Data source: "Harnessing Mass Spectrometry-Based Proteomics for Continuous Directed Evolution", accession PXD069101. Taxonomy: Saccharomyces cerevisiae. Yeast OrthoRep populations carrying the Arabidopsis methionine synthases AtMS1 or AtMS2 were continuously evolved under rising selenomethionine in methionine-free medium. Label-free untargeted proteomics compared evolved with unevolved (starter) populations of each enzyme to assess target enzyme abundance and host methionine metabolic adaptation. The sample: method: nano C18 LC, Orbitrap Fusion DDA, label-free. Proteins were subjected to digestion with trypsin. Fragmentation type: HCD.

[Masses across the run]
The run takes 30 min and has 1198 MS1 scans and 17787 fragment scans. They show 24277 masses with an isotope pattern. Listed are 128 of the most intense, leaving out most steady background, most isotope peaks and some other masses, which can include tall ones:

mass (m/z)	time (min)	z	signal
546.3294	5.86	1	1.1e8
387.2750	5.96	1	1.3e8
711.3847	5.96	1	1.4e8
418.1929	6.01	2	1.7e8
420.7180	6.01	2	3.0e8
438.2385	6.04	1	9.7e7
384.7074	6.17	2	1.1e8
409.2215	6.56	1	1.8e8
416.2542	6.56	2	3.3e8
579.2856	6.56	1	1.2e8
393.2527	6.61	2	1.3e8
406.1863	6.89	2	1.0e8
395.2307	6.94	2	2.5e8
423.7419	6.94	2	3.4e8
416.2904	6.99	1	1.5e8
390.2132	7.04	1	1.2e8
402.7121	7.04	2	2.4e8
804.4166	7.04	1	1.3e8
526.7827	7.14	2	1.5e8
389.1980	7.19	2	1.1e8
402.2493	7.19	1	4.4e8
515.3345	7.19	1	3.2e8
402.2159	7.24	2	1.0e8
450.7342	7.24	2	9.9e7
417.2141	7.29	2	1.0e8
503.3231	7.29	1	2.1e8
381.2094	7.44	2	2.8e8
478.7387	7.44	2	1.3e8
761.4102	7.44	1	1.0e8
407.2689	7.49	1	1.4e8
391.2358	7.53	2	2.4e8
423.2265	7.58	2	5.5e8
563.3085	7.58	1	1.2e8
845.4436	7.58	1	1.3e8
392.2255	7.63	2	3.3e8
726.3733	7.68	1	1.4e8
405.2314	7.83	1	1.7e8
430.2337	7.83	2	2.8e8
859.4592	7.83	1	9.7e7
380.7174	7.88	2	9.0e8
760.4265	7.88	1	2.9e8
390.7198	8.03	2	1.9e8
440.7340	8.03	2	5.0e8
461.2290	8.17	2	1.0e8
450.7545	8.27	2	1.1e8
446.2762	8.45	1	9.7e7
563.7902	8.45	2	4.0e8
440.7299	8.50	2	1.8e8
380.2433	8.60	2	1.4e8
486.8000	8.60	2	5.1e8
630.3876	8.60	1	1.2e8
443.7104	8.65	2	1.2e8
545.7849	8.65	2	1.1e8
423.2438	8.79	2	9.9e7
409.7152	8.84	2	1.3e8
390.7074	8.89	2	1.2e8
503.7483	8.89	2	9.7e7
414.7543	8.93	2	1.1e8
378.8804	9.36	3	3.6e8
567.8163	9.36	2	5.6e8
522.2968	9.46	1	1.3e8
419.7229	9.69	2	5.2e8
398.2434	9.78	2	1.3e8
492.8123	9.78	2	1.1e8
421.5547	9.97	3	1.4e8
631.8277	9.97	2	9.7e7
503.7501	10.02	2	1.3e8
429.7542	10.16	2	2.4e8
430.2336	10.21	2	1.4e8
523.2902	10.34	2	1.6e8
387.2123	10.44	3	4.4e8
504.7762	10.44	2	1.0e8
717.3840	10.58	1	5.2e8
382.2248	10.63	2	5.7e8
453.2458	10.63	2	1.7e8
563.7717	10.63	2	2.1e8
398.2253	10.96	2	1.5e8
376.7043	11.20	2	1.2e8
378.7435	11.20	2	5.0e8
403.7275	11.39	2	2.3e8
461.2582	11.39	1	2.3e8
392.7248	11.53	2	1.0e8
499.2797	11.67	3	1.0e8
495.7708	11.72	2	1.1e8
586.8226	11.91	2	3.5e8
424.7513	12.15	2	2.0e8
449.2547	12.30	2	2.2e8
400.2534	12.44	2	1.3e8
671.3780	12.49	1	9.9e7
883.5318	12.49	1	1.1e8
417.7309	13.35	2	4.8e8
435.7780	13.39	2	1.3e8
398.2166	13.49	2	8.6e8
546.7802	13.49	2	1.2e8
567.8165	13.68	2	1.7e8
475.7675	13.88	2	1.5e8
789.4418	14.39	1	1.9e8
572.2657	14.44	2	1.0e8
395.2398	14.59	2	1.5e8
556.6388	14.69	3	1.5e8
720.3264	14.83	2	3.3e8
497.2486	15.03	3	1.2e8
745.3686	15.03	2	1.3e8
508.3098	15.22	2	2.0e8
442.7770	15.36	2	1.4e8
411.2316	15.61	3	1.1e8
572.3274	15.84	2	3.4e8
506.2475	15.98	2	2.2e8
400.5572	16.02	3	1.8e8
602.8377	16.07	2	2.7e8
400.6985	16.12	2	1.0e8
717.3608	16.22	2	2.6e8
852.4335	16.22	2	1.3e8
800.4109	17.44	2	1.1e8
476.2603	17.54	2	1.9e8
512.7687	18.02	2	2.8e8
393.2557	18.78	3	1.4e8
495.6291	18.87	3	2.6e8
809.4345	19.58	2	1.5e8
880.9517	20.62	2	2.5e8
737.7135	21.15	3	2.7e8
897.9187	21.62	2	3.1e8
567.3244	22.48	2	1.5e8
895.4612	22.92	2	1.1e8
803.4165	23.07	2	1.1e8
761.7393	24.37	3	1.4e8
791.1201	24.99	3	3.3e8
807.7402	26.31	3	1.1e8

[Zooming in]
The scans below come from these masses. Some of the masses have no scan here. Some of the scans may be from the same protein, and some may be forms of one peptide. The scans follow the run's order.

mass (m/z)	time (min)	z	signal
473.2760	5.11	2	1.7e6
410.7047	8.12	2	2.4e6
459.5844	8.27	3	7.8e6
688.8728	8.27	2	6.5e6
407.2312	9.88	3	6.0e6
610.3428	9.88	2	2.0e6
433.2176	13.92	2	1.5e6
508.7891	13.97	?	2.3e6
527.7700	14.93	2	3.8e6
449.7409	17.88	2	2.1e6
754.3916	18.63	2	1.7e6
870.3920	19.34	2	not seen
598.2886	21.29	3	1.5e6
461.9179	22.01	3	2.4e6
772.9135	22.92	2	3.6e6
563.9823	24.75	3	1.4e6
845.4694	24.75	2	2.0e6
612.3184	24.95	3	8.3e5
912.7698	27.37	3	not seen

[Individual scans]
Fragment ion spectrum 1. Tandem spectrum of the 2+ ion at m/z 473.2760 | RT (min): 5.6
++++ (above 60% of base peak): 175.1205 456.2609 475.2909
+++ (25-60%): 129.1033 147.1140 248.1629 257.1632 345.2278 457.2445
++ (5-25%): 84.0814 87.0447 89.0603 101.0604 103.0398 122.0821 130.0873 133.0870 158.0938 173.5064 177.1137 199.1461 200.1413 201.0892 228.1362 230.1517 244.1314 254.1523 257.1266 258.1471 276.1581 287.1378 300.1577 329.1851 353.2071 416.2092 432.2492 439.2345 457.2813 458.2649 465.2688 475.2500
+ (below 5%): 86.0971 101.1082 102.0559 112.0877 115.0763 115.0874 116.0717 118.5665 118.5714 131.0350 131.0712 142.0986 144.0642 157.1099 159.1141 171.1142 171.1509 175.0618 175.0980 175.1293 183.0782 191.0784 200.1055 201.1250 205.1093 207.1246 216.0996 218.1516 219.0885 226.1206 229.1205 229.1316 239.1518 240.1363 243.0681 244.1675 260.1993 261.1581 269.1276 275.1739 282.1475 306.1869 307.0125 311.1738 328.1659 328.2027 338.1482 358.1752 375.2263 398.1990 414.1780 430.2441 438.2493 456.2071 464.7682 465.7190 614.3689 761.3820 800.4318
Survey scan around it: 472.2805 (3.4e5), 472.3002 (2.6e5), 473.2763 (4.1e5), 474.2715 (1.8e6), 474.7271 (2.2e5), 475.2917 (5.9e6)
Ion assignments: no ion series assigned
Proposed sequence: unknown

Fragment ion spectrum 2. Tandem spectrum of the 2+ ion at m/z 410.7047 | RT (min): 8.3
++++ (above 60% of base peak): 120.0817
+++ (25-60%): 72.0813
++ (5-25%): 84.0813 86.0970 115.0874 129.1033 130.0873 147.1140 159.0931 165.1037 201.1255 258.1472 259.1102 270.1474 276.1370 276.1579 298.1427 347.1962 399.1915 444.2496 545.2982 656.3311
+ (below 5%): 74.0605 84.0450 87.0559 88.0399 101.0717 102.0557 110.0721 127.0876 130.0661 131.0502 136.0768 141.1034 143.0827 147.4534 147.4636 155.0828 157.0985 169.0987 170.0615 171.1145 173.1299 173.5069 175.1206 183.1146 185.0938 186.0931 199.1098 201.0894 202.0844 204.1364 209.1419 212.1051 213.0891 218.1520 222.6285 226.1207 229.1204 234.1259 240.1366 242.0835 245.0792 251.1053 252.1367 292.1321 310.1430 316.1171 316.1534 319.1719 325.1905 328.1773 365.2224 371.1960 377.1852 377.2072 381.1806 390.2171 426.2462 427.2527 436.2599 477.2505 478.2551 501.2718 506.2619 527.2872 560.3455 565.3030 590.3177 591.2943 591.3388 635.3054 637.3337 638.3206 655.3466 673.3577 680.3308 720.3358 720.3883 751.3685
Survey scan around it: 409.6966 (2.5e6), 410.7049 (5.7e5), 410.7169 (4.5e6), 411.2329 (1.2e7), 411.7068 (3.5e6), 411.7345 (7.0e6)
Ion assignments: imm. V = 72.0813, y1-H2O = 129.1033, y1 = 147.1140, a2 = 201.1255, imm. K-NH3 = 84.0813, y1-NH3 = 130.0873, imm. W = 159.0931, imm. E = 102.0557, b2 = 229.1204, imm. E-H2O = 84.0450, y2 = 204.1364, imm. N = 87.0559, y3 = 390.2171, y6 = 720.3358, y5 = 591.2943, y4 = 477.2505
Proposed sequence: VENSWGK selected as M+1
Match confidence: highly likely
Protein: Cysteine proteinase 1, mitochondrial (LAP3, Q01532)

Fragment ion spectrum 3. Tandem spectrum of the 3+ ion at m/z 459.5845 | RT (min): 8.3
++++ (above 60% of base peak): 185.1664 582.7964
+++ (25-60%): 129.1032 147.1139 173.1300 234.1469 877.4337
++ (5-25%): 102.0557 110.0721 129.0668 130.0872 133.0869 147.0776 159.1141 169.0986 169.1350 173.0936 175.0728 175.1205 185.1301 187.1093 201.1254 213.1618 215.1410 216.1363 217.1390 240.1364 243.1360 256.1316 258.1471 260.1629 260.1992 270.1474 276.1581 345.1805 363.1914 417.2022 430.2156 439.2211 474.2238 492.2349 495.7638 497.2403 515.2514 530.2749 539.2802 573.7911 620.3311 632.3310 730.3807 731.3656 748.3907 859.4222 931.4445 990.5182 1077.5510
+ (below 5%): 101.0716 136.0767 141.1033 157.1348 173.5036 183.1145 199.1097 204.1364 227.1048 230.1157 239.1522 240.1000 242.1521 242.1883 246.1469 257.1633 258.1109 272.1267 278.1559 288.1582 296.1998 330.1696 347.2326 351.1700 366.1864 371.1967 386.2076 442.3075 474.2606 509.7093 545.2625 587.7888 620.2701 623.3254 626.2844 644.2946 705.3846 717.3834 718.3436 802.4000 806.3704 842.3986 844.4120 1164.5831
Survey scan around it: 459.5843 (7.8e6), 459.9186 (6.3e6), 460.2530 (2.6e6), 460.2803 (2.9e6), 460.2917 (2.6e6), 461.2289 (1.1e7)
Ion assignments: a2 = 185.1664, y10^2 = 582.7964, y7 = 877.4337, y1-H2O = 129.1032, y2 = 234.1469, y1 = 147.1139, SI-CO internal = 173.1300, y6 = 748.3907, SSI-H2O internal = 270.1474, b2 = 213.1618, y9^2 = 539.2802, y5 = 620.3311, SI internal = 201.1254, y8^2 = 495.7638, y4 = 492.2349, y11^2 = 632.3310, SS-CO internal = 147.0776, y7-H2O = 859.4222, y1-NH3 = 130.0872, y8 = 990.5182, SS internal = 175.0728, y7-H2O^2 = 430.2156, y10-H2O^2 = 573.7911, KE internal = 258.1471, y6-NH3 = 731.3656, y3 = 363.1914, VS-CO internal = 159.1141, y4-H2O = 474.2238, KE-H2O internal = 240.1364, y6-H2O = 730.3807, y3-H2O = 345.1805, IE internal = 243.1360, SSIE internal = 417.2022, y9 = 1077.5510, VS internal = 187.1093, y7^2 = 439.2211, imm. E = 102.0557, EQKE internal = 515.2514, y2-H2O = 216.1363, IE-CO internal = 215.1410, y9-H2O^2 = 530.2749, VS-H2O internal = 169.0986, y3-H2O^2 = 173.0936, EQ internal = 258.1109, SSI internal = 288.1582, IEQ internal = 371.1967, y10 = 1164.5831, y6-NH3^2 = 366.1864, y11-H2O^2 = 623.3254, QK internal = 257.1633, EQ-CO internal = 230.1157, EQK internal = 386.2076, SI-H2O internal = 183.1145, imm. Q = 101.0716, SIE internal = 330.1696, EQ-H2O internal = 240.1000
Proposed sequence: IVSSIEQKEESK
Match confidence: almost certain
Protein: Protein BMH1 (BMH1, P29311) (or a close relative)

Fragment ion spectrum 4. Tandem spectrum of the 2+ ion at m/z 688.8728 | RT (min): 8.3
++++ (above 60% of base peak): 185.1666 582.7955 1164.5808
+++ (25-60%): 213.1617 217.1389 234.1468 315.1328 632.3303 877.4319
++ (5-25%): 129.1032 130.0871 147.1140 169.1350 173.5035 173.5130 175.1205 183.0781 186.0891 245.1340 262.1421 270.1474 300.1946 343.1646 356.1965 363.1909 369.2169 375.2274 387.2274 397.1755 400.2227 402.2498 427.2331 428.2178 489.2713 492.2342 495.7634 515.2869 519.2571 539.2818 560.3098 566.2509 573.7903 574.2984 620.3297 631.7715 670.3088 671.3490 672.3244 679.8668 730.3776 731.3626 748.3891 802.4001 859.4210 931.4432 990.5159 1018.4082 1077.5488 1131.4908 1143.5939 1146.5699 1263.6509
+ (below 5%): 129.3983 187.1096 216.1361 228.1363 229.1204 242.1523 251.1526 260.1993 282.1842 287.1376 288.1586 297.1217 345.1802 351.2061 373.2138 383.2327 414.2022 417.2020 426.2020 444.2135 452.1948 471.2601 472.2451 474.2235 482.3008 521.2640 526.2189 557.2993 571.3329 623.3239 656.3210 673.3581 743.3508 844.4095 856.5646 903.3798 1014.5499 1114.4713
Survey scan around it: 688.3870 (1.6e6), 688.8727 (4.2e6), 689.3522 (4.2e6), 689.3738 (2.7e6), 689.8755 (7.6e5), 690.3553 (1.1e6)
Same neutral mass as scan 3, at another charge and at about the same time. Recurring here: that scan's y7, y8, y8^2, y9, y9^2, y10, y10^2 and y11^2.
Ion assignments: a2 = 185.1666, y10 = 1164.5808, y10^2 = 582.7955, b2 = 213.1617, y7 = 877.4319, y11^2 = 632.3303, y2 = 234.1468, y9 = 1077.5488, y1-H2O = 129.1032, y1 = 147.1140, y6 = 748.3891, y8 = 990.5159, b4-H2O = 369.2169, y5 = 620.3297, y9^2 = 539.2818, y4 = 492.2342, SSI-H2O internal = 270.1474, parent-H2O^2 = 679.8668, b3 = 300.1946, y10-H2O = 1146.5699, y10-H2O^2 = 573.7903, y7-H2O = 859.4210, b10 = 1143.5939, y8^2 = 495.7634, y11 = 1263.6509, y1-NH3 = 130.0871, b4 = 387.2274, y6-NH3 = 731.3626, y3 = 363.1909, y6-H2O = 730.3776, SSIE internal = 417.2020, y11-H2O^2 = 623.3239, b9 = 1014.5499, y2-H2O = 216.1361, VS internal = 187.1096, y3-H2O = 345.1802, b5-H2O = 482.3008, SSI internal = 288.1586, b3-H2O = 282.1842, y4-H2O = 474.2235
Proposed sequence: IVSSIEQKEESK
Match confidence: almost certain
Protein: Protein BMH1 (BMH1, P29311) (or a close relative)

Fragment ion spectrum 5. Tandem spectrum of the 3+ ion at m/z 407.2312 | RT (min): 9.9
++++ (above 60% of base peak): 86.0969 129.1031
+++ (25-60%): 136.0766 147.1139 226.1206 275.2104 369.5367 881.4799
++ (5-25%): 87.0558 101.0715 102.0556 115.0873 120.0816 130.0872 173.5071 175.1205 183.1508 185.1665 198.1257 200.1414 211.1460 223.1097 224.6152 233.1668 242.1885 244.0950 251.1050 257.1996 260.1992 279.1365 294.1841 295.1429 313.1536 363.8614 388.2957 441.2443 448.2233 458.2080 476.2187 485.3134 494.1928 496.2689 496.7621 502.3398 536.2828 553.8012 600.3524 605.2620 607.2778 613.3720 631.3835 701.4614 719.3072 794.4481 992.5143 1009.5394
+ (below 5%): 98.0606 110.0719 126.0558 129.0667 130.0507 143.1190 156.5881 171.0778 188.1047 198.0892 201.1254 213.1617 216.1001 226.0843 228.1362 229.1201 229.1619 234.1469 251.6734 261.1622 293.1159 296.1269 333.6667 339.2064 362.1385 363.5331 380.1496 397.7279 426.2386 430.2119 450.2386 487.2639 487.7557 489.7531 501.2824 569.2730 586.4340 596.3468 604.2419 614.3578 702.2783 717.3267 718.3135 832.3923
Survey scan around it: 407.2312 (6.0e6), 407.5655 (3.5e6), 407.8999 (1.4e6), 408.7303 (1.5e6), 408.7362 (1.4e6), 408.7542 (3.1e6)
Ion assignments: imm. L/I = 86.0969, y1-H2O = 129.1031, imm. Y = 136.0766, y1 = 147.1139, PQ internal = 226.1206, y2 = 275.2104, y9^3 = 369.5367, y7 = 881.4799, PQS internal = 313.1536, y1-NH3 = 130.0872, y4 = 502.3398, imm. E = 102.0556, y8-NH3^2 = 496.7621, SY-CO internal = 223.1097, y8-H2O^2 = 496.2689, y3 = 388.2957, PQ-CO internal = 198.1257, y5 = 631.3835, PQSY internal = 476.2187, y9^2 = 553.8012, LK internal = 242.1885, y6 = 794.4481, y8-NH3 = 992.5143, y7^2 = 441.2443, SY internal = 251.1050, PQS-H2O internal = 295.1429, imm. Q = 101.0715, y8 = 1009.5394, y4-NH3 = 485.3134, PQSYEN internal = 719.3072, EN internal = 244.0950, SYEN internal = 494.1928, PQSYE internal = 605.2620, NL-CO internal = 200.1414, y2-H2O = 257.1996, a2 = 183.1508, y5-H2O = 613.3720, b2 = 211.1460, imm. N = 87.0558, y6^2 = 397.7279, QS internal = 216.1001, b3 = 339.2064, YE internal = 293.1159, QS-H2O internal = 198.0892, SYE internal = 380.1496, EN-H2O internal = 226.0843, y5-NH3 = 614.3578, b7 = 832.3923, y4^2 = 251.6734, SYE-H2O internal = 362.1385, QS-CO internal = 188.1047, b4 = 426.2386, NL internal = 228.1362
Proposed sequence: IPQSYENLKK
Match confidence: almost certain
Protein: Protein HRI1 (HRI1, Q05905)

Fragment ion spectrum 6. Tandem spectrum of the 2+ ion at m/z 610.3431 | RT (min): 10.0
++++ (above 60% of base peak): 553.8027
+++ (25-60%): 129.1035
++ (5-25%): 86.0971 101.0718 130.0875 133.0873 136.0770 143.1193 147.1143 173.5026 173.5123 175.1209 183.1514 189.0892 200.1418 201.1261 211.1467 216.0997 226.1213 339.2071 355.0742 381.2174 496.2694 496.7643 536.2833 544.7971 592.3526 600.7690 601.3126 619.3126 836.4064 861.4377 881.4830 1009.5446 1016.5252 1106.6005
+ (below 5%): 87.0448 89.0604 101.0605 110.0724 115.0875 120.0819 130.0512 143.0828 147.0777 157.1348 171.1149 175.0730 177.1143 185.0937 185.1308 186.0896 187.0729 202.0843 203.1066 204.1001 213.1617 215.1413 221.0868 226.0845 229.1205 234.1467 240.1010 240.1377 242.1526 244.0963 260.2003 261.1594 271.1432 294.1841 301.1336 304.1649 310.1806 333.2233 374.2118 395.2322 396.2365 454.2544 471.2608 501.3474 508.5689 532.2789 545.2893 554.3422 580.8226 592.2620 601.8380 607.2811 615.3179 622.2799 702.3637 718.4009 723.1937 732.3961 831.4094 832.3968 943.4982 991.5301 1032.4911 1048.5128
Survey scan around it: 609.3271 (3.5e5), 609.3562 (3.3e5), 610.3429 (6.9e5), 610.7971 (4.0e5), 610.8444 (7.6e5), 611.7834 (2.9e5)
Same neutral mass as scan 5, in a different charge state and at about the same time. Recurring here: scan 5's b2, b3, b7, y1, y7, y8 and y9^2.
Ion assignments: y9^2 = 553.8027, y1-H2O = 129.1035, y7 = 881.4830, imm. L/I = 86.0971, y1 = 147.1143, y1-NH3 = 130.0875, y8 = 1009.5446, y9 = 1106.6005, a2 = 183.1514, b2 = 211.1467, imm. Y = 136.0770, y8-NH3^2 = 496.7643, y8-H2O^2 = 496.2694, y9-H2O^2 = 544.7971, b3 = 339.2071, imm. Q = 101.0718, b7 = 832.3968, y8-H2O = 991.5301, y9-NH3^2 = 545.2893, parent-NH3^2 = 601.8380
Proposed sequence: IPQSYENLKK
Match confidence: almost certain
Protein: Protein HRI1 (HRI1, Q05905)

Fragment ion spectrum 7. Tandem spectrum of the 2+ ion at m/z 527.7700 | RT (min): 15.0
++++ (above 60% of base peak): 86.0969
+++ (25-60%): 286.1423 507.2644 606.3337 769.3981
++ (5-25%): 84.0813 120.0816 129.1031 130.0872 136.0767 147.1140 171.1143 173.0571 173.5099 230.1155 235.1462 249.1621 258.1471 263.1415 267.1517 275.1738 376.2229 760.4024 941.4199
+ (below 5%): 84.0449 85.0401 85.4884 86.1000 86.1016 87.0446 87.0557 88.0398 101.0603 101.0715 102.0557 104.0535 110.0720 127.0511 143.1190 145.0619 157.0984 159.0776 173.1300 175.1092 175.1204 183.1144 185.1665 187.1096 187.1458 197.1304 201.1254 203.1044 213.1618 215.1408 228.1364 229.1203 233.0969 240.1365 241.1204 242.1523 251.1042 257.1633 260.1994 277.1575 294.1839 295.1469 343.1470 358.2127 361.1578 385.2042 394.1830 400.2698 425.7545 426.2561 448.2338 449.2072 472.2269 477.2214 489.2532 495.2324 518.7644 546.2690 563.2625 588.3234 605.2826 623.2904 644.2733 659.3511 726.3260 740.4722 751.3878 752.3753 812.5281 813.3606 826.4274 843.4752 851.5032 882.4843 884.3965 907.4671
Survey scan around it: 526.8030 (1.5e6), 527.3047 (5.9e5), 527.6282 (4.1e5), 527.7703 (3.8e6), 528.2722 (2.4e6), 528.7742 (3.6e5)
Ion assignments: imm. L/I = 86.0969, y6 = 769.3981, y5 = 606.3337, y4 = 507.2644, b3 = 286.1423, imm. Y = 136.0767, y3 = 376.2229, a3 = 258.1471, y1-H2O = 129.1031, y1 = 147.1140, b2 = 173.0571, y2 = 275.1738, y1-NH3 = 130.0872, imm. K-NH3 = 84.0813, YV-CO internal = 235.1462, YV internal = 263.1415, GL internal = 171.1143, TQ internal = 230.1155, LY-CO internal = 249.1621, y4-H2O = 489.2532, GL-CO internal = 143.1190, a2 = 145.0619, imm. Q = 101.0715, parent-H2O^2 = 518.7644, imm. Q-NH3 = 84.0449, b4 = 449.2072, y2-H2O = 257.1633, a1 = 88.0398, LY internal = 277.1575, y6-NH3 = 752.3753, y7 = 882.4843, MTQ internal = 361.1578, y3-H2O = 358.2127, y5-H2O = 588.3234, y6-H2O = 751.3878, YVM internal = 394.1830, imm. M = 104.0535, MT internal = 233.0969, MTQ-H2O internal = 343.1470, YVMT internal = 495.2324, y6^2 = 385.2042
Proposed sequence: DGLYVMTQK
Match confidence: almost certain
Protein: Cysteine proteinase 1, mitochondrial (LAP3, Q01532)

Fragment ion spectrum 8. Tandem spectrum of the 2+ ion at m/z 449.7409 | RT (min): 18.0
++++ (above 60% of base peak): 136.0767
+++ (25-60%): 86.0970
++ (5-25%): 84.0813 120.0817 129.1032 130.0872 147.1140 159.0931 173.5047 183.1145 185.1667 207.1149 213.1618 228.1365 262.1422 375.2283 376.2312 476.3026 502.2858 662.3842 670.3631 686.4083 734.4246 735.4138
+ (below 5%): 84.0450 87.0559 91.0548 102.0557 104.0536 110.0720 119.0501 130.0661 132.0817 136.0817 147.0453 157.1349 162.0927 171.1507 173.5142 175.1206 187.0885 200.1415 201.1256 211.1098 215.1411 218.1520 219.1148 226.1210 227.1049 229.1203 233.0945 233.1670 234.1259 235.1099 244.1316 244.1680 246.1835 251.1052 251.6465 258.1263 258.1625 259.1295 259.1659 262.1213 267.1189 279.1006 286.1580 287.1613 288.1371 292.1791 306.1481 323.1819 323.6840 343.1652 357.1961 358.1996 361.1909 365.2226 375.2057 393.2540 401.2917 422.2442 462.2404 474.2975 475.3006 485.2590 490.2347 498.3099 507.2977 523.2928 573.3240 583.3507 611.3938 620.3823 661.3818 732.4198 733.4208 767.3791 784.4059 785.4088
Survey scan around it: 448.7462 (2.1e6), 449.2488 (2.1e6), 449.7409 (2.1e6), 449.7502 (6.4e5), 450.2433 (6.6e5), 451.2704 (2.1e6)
Ion assignments: imm. Y = 136.0767, imm. L/I = 86.0970, imm. F = 120.0817, y1 = 147.1140, y1-H2O = 129.1032, y6 = 735.4138, y3-NH3 = 376.2312, imm. K-NH3 = 84.0813, y1-NH3 = 130.0872, DLN internal = 343.1652, y5 = 620.3823, a2 = 251.1052, b2 = 279.1006, y3 = 393.2540, LNF internal = 375.2057, y4 = 507.2977, DLNF internal = 490.2347, y2 = 246.1835, imm. N = 87.0559, NFV internal = 361.1909
Proposed sequence: YDLNFVK
Match confidence: almost certain
Protein: Succinate--CoA ligase [ADP-forming] subunit beta, mitochondrial (LSC2, P53312)

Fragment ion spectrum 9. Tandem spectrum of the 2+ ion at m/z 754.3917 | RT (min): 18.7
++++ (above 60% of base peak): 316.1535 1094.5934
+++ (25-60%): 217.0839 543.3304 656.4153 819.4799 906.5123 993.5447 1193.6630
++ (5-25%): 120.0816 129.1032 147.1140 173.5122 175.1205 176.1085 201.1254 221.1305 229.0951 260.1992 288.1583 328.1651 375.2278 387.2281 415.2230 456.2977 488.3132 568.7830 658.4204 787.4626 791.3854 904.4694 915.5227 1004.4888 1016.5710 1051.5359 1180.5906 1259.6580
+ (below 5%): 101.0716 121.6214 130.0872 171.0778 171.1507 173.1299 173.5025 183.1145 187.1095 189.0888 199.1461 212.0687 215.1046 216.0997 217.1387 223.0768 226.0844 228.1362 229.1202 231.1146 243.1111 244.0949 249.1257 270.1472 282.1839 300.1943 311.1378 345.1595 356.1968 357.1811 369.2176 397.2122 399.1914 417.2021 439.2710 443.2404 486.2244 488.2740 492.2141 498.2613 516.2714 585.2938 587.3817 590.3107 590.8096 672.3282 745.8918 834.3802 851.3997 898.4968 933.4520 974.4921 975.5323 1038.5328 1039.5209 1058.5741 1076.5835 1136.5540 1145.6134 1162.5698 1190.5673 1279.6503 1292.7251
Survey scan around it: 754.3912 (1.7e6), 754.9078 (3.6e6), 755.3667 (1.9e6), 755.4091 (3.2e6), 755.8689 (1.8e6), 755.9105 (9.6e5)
Ion assignments: imm. F = 120.0816, y9 = 1016.5710, a2 = 221.1305, y11 = 1259.6580, y2 = 260.1992, y1 = 147.1140, y4 = 488.3132, y7 = 787.4626, y1-H2O = 129.1032, y8 = 915.5227, y3 = 375.2278, y6 = 658.4204, b2 = 249.1257, y10 = 1145.6134, imm. Q = 101.0716, y5 = 587.3817, y8-NH3 = 898.4968, y1-NH3 = 130.0872, b2-H2O = 231.1146, b3-H2O = 345.1595, b4 = 492.2141
Proposed sequence: FTNETQEAVLDLK
Match confidence: highly likely
Protein: Coatomer subunit gamma (SEC21, P32074)
Looks chimeric with: TSQWAVDEFPNGR [z=2] - y1 = 175.1205, b2 = 189.0888, y4 = 443.2404, y5 = 590.3107, y7 = 834.3802, y8 = 933.4520, y9 = 1004.4888, y10 = 1190.5673

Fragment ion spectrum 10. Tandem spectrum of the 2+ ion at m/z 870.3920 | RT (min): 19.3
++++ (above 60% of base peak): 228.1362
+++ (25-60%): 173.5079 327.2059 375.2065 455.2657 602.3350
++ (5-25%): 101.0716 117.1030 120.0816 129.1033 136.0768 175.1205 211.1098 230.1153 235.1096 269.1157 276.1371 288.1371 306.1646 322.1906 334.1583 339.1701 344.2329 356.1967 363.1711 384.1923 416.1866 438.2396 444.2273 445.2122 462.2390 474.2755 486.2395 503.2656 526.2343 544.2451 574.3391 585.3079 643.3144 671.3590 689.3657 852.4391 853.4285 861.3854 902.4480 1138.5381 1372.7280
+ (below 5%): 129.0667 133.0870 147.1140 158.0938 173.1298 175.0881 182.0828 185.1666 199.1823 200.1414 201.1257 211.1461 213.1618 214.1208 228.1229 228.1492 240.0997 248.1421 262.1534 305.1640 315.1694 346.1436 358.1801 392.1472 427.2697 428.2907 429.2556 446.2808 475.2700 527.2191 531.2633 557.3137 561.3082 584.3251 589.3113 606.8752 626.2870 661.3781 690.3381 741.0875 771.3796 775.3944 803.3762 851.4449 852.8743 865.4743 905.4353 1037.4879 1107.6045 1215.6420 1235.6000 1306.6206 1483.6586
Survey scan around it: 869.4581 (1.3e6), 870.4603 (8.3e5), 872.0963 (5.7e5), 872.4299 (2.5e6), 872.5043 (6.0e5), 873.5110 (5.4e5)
Ion assignments: imm. F = 120.0816, parent-H2O^2 = 861.3854, y1 = 175.1205, a1 = 101.0716, y9 = 1138.5381, y1-NH3 = 158.0938, y4 = 475.2700, y7-NH3 = 905.4353, b2-NH3 = 240.0997, y5 = 589.3113, y8 = 1037.4879, y6 = 775.3944, y12 = 1483.6586, y2 = 262.1534
Proposed sequence: QQESETDFWNNVSR
Match confidence: highly likely
Protein: Protein transport protein SEC31 (SEC31, P38968)

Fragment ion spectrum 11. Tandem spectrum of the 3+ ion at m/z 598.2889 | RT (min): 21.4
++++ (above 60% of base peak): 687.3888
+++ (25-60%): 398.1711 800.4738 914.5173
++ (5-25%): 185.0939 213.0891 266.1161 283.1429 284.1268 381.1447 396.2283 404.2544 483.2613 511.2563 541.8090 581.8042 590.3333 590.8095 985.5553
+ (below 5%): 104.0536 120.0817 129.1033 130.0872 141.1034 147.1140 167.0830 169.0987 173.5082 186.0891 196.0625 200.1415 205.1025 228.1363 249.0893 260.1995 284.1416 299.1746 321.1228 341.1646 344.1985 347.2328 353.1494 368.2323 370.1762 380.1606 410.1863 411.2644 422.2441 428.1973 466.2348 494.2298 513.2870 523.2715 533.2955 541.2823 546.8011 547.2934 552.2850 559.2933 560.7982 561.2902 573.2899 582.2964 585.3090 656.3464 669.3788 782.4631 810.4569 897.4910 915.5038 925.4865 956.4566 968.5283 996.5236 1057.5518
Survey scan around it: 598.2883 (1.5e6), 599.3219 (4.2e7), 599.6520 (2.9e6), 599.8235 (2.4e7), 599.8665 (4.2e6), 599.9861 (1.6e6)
Ion assignments: y1 = 147.1140, y1-H2O = 129.1033, y1-NH3 = 130.0872, imm. F = 120.0817, imm. M = 104.0536, y9 = 1057.5518
Proposed sequence: GTMTMDVFNDAHVLNK
Match confidence: about even
Protein: 26S proteasome regulatory subunit RPN1 (RPN1, P38764), if the peptide is right

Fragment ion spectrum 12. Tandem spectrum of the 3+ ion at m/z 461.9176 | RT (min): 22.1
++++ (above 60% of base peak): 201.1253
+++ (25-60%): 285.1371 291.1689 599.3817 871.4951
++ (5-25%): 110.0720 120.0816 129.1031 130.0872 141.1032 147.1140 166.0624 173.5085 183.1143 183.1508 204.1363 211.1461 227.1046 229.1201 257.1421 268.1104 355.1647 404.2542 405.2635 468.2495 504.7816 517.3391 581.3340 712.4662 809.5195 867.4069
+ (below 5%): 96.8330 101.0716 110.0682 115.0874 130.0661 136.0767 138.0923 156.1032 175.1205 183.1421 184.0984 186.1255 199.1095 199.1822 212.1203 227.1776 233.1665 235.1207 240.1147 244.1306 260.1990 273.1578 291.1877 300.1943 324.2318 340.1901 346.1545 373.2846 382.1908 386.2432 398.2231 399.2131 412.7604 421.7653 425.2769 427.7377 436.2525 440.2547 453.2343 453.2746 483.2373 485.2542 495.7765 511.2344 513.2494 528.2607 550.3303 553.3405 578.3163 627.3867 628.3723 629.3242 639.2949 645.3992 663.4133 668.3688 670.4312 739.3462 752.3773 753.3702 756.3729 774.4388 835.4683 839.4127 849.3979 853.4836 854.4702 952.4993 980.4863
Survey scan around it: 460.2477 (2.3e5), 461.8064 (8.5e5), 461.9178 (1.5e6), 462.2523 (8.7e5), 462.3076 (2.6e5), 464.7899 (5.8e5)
Ion assignments: a2 = 201.1253, FH internal = 285.1371, y8 = 871.4951, y3 = 291.1689, FH-CO internal = 257.1421, y4 = 404.2542, imm. H = 110.0720, PEQ internal = 355.1647, imm. F = 120.0816, y2 = 204.1363, PEQL internal = 468.2495, y1-H2O = 129.1031, y1 = 147.1140, y5 = 517.3391, b2 = 229.1201, PE internal = 227.1046, b7 = 867.4069, y9^2 = 504.7816, PEQLI internal = 581.3340, y1-NH3 = 130.0872, y8-NH3 = 854.4702, b4 = 513.2494, y8^2 = 436.2525, y6-NH3 = 628.3723, y6 = 645.3992, y2-H2O = 186.1255, imm. Q = 101.0716, b6 = 739.3462, y9-H2O^2 = 495.7765, LFH internal = 398.2231, y10^2 = 578.3163, LI-CO internal = 199.1822, a4 = 485.2542, y7 = 774.4388, PEQLIS internal = 668.3688, HP internal = 235.1207, y3-H2O = 273.1578, PE-CO internal = 199.1095, y4-H2O = 386.2432, y8-H2O = 853.4836, b8 = 980.4863, a7 = 839.4127, LI internal = 227.1776, y8-NH3^2 = 427.7377, FHPE internal = 511.2344, b7-H2O = 849.3979, FHP internal = 382.1908, y6-H2O = 627.3867, a8 = 952.4993
Proposed sequence: DLFHPEQLISGK
Match confidence: almost certain
Protein: Tubulin alpha-1 chain (TUB1, P09733)

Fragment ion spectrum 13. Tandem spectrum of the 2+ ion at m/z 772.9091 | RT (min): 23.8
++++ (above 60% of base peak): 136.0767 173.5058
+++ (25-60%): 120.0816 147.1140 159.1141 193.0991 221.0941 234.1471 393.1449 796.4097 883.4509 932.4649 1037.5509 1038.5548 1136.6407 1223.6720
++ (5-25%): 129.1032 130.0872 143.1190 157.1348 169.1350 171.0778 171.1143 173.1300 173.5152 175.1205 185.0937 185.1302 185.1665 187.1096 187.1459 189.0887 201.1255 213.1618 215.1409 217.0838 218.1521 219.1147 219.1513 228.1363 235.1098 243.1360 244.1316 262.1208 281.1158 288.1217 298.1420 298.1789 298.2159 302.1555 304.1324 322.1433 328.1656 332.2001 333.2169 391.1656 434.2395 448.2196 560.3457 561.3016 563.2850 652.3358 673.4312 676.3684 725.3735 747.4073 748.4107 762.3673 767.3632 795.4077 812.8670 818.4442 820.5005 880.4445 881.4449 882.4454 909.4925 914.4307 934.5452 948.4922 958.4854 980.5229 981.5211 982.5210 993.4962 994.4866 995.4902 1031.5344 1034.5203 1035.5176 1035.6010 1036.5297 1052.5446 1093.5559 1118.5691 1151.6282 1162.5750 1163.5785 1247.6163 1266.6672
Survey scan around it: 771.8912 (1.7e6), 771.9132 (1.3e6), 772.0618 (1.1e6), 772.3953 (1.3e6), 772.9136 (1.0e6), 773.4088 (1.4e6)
Ion assignments: imm. Y = 136.0767, a2 = 193.0991, y2 = 234.1471, imm. F = 120.0816, b2 = 221.0941, y11 = 1223.6720, y10 = 1136.6407, y1 = 147.1140, y8 = 934.5452, y5 = 560.3457, b3 = 322.1433, y6 = 673.4312, y1-H2O = 129.1032, y3 = 333.2169, y7 = 820.5005, y9 = 1035.6010, b3-H2O = 304.1324, b4-H2O = 391.1656, y1-NH3 = 130.0872
Proposed sequence: GYTSTTNFLNLVSK
Match confidence: almost certain
Protein: Aminopeptidase 2, mitochondrial (APE2, P32454)

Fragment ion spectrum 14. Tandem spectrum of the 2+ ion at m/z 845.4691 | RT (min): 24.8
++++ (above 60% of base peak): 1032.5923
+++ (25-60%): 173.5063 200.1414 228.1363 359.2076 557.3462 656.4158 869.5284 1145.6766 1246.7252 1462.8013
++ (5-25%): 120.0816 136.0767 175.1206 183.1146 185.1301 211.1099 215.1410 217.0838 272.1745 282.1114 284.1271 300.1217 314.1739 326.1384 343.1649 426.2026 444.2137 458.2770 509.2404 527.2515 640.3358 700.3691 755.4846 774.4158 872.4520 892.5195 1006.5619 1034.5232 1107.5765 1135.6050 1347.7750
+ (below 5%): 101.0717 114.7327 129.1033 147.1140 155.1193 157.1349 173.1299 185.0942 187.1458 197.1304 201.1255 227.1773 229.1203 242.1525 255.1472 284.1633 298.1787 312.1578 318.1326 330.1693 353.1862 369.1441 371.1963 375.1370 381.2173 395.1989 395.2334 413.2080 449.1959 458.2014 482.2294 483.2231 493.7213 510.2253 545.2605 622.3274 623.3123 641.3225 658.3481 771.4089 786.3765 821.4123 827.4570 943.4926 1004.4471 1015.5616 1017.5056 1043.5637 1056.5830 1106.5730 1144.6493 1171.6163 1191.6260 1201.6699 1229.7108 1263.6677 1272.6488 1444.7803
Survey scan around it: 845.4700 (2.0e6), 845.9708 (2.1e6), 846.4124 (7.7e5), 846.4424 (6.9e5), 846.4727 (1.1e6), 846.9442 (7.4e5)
Ion assignments: y9 = 1032.5923, y8 = 869.5284, a2 = 200.1414, y3 = 359.2076, y10 = 1145.6766, b2 = 228.1363, y6 = 656.4158, y13 = 1462.8013, y5 = 557.3462, y11 = 1246.7252, y12 = 1347.7750, y4 = 458.2770, y7 = 755.4846, b5-H2O = 527.2515, b3 = 343.1649, y2 = 272.1745, b4 = 444.2137, DT internal = 217.0838, b6-H2O = 640.3358, DTT-H2O internal = 300.1217, b2-NH3 = 211.1099, imm. Y = 136.0767, y1 = 175.1206, b9 = 1034.5232, TL internal = 215.1410, b3-NH3 = 326.1384, b4-H2O = 426.2026, b7 = 821.4123, b5 = 545.2605, b6 = 658.3481, LD-CO internal = 201.1255, b6-NH3 = 641.3225, LD internal = 229.1203, LDT internal = 330.1693, LDT-H2O internal = 312.1578, TL-H2O internal = 197.1304, y9-NH3 = 1015.5616, y13-H2O = 1444.7803, TL-CO internal = 187.1458, y2-NH3 = 255.1472, SP internal = 185.0942, y11-NH3 = 1229.7108, DTT internal = 318.1326, b9-NH3 = 1017.5056, VSP internal = 284.1633
Proposed sequence: NLDTTLYNVVVVSPR
Match confidence: almost certain
Protein: External NADH-ubiquinone oxidoreductase 1, mitochondrial (NDE1, P40215)

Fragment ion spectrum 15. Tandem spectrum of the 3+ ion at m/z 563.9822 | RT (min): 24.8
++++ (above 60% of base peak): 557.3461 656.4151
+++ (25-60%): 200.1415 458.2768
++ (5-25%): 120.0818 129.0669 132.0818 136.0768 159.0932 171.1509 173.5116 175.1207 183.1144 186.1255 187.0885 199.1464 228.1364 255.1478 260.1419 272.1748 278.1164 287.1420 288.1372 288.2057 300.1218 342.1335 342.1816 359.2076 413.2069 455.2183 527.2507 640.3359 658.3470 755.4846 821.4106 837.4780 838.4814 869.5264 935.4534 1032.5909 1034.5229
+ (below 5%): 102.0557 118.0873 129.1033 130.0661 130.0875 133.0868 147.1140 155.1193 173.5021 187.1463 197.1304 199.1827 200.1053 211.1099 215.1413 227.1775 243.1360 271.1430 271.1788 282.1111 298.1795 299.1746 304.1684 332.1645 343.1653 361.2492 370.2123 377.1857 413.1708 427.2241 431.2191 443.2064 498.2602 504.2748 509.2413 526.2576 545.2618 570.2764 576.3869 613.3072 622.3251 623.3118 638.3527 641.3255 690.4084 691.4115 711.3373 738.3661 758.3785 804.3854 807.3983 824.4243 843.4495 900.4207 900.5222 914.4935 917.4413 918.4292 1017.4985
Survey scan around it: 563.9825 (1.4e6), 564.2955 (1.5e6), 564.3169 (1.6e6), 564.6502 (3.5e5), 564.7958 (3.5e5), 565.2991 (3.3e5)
The same neutral mass as scan 14, at another charge and at about the same time. Recurring here: scan 14's y2, y3, y4, y5, y6, y7, y8 and y9.
Ion assignments: y5 = 557.3461, y6 = 656.4151, y4 = 458.2768, a2 = 200.1415, imm. Y = 136.0768, y3 = 359.2076, b2 = 228.1364, YN internal = 278.1164, y8 = 869.5264, b6 = 658.3470, VV-CO internal = 171.1509, y7 = 755.4846, b7 = 821.4106, b6-H2O = 640.3359, y2-NH3 = 255.1478, b8 = 935.4534, b9 = 1034.5229, y1 = 175.1207, VV internal = 199.1464, y9 = 1032.5909, b5-H2O = 527.2507, y2 = 272.1748, y3-NH3 = 342.1816, b5 = 545.2618, b8-NH3 = 918.4292, b7-NH3 = 804.3854, LDTT internal = 431.2191, TL-CO internal = 187.1463, b8-H2O = 917.4413, b6-NH3 = 641.3255, TL internal = 215.1413, b3 = 343.1653, b2-NH3 = 211.1099, b9-NH3 = 1017.4985, TL-H2O internal = 197.1304, YNV internal = 377.1857
Proposed sequence: NLDTTLYNVVVVSPR
Match confidence: almost certain
Protein: External NADH-ubiquinone oxidoreductase 1, mitochondrial (NDE1, P40215)

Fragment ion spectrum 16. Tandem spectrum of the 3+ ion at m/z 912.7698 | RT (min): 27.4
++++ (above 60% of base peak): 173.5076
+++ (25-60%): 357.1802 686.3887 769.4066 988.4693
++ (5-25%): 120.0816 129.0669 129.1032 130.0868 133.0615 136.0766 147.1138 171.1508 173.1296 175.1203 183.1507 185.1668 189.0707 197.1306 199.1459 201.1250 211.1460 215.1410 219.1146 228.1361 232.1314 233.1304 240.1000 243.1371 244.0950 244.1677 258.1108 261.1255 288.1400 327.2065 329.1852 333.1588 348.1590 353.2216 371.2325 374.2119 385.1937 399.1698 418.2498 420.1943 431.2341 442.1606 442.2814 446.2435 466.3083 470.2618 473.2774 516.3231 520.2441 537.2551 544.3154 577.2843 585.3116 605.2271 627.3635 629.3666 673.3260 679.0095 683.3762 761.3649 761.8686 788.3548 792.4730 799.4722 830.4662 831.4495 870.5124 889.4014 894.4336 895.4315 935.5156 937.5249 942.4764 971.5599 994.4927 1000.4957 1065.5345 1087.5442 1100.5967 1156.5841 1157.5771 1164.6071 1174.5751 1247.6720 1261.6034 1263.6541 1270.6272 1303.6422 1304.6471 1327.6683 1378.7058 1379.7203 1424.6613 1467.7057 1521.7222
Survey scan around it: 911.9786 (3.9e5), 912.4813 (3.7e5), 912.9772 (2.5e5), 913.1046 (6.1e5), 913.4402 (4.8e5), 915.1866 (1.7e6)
Ion assignments: b3 = 357.1802, y8 = 988.4693, imm. F = 120.0816, y7 = 889.4014, y13 = 1521.7222, b2 = 244.0950, imm. Y = 136.0766, y11 = 1261.6034, y5 = 673.3260, y1 = 147.1138, y1-H2O = 129.1032, VGM internal = 288.1400, y13^2 isotope = 761.8686, b6 = 683.3762, PYS internal = 348.1590, y13^2 = 761.3649, b4 = 470.2618, y9 = 1087.5442, INV internal = 327.2065, y6 = 788.3548, a3 = 329.1852, y12 = 1424.6613, y10 = 1174.5751, y1-NH3 = 130.0868
Proposed sequence: NEIINVGMDSAAPYSSVVTDYDFTK
Match confidence: almost certain
Protein: Myosin tail region-interacting protein MTI1 (BBC1, P47068)

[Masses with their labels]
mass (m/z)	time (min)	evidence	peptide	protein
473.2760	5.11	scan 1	not assigned	-
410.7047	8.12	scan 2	VENSWGK selected as M+1	LAP3
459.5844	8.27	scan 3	IVSSIEQKEESK	BMH1 (or a close relative)
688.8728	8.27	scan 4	IVSSIEQKEESK	BMH1 (or a close relative)
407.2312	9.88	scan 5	IPQSYENLKK	HRI1
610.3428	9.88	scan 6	IPQSYENLKK	HRI1
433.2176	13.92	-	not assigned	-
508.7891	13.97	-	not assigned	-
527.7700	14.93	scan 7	DGLYVMTQK	LAP3
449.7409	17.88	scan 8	YDLNFVK	LSC2
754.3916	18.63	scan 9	FTNETQEAVLDLK	SEC21
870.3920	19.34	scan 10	QQESETDFWNNVSR	SEC31
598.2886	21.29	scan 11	GTMTMDVFNDAHVLNK (uncertain)	RPN1, if the peptide is right
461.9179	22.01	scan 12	DLFHPEQLISGK	TUB1
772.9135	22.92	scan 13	GYTSTTNFLNLVSK	APE2
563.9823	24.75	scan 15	NLDTTLYNVVVVSPR	NDE1
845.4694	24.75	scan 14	NLDTTLYNVVVVSPR	NDE1
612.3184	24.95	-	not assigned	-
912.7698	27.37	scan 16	NEIINVGMDSAAPYSSVVTDYDFTK	BBC1

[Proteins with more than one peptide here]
- Scans 2 and 7: 2 peptides of Cysteine proteinase 1, mitochondrial (LAP3, Q01532). These scans cover residues 419-425 and 430-438 of its 483 residues.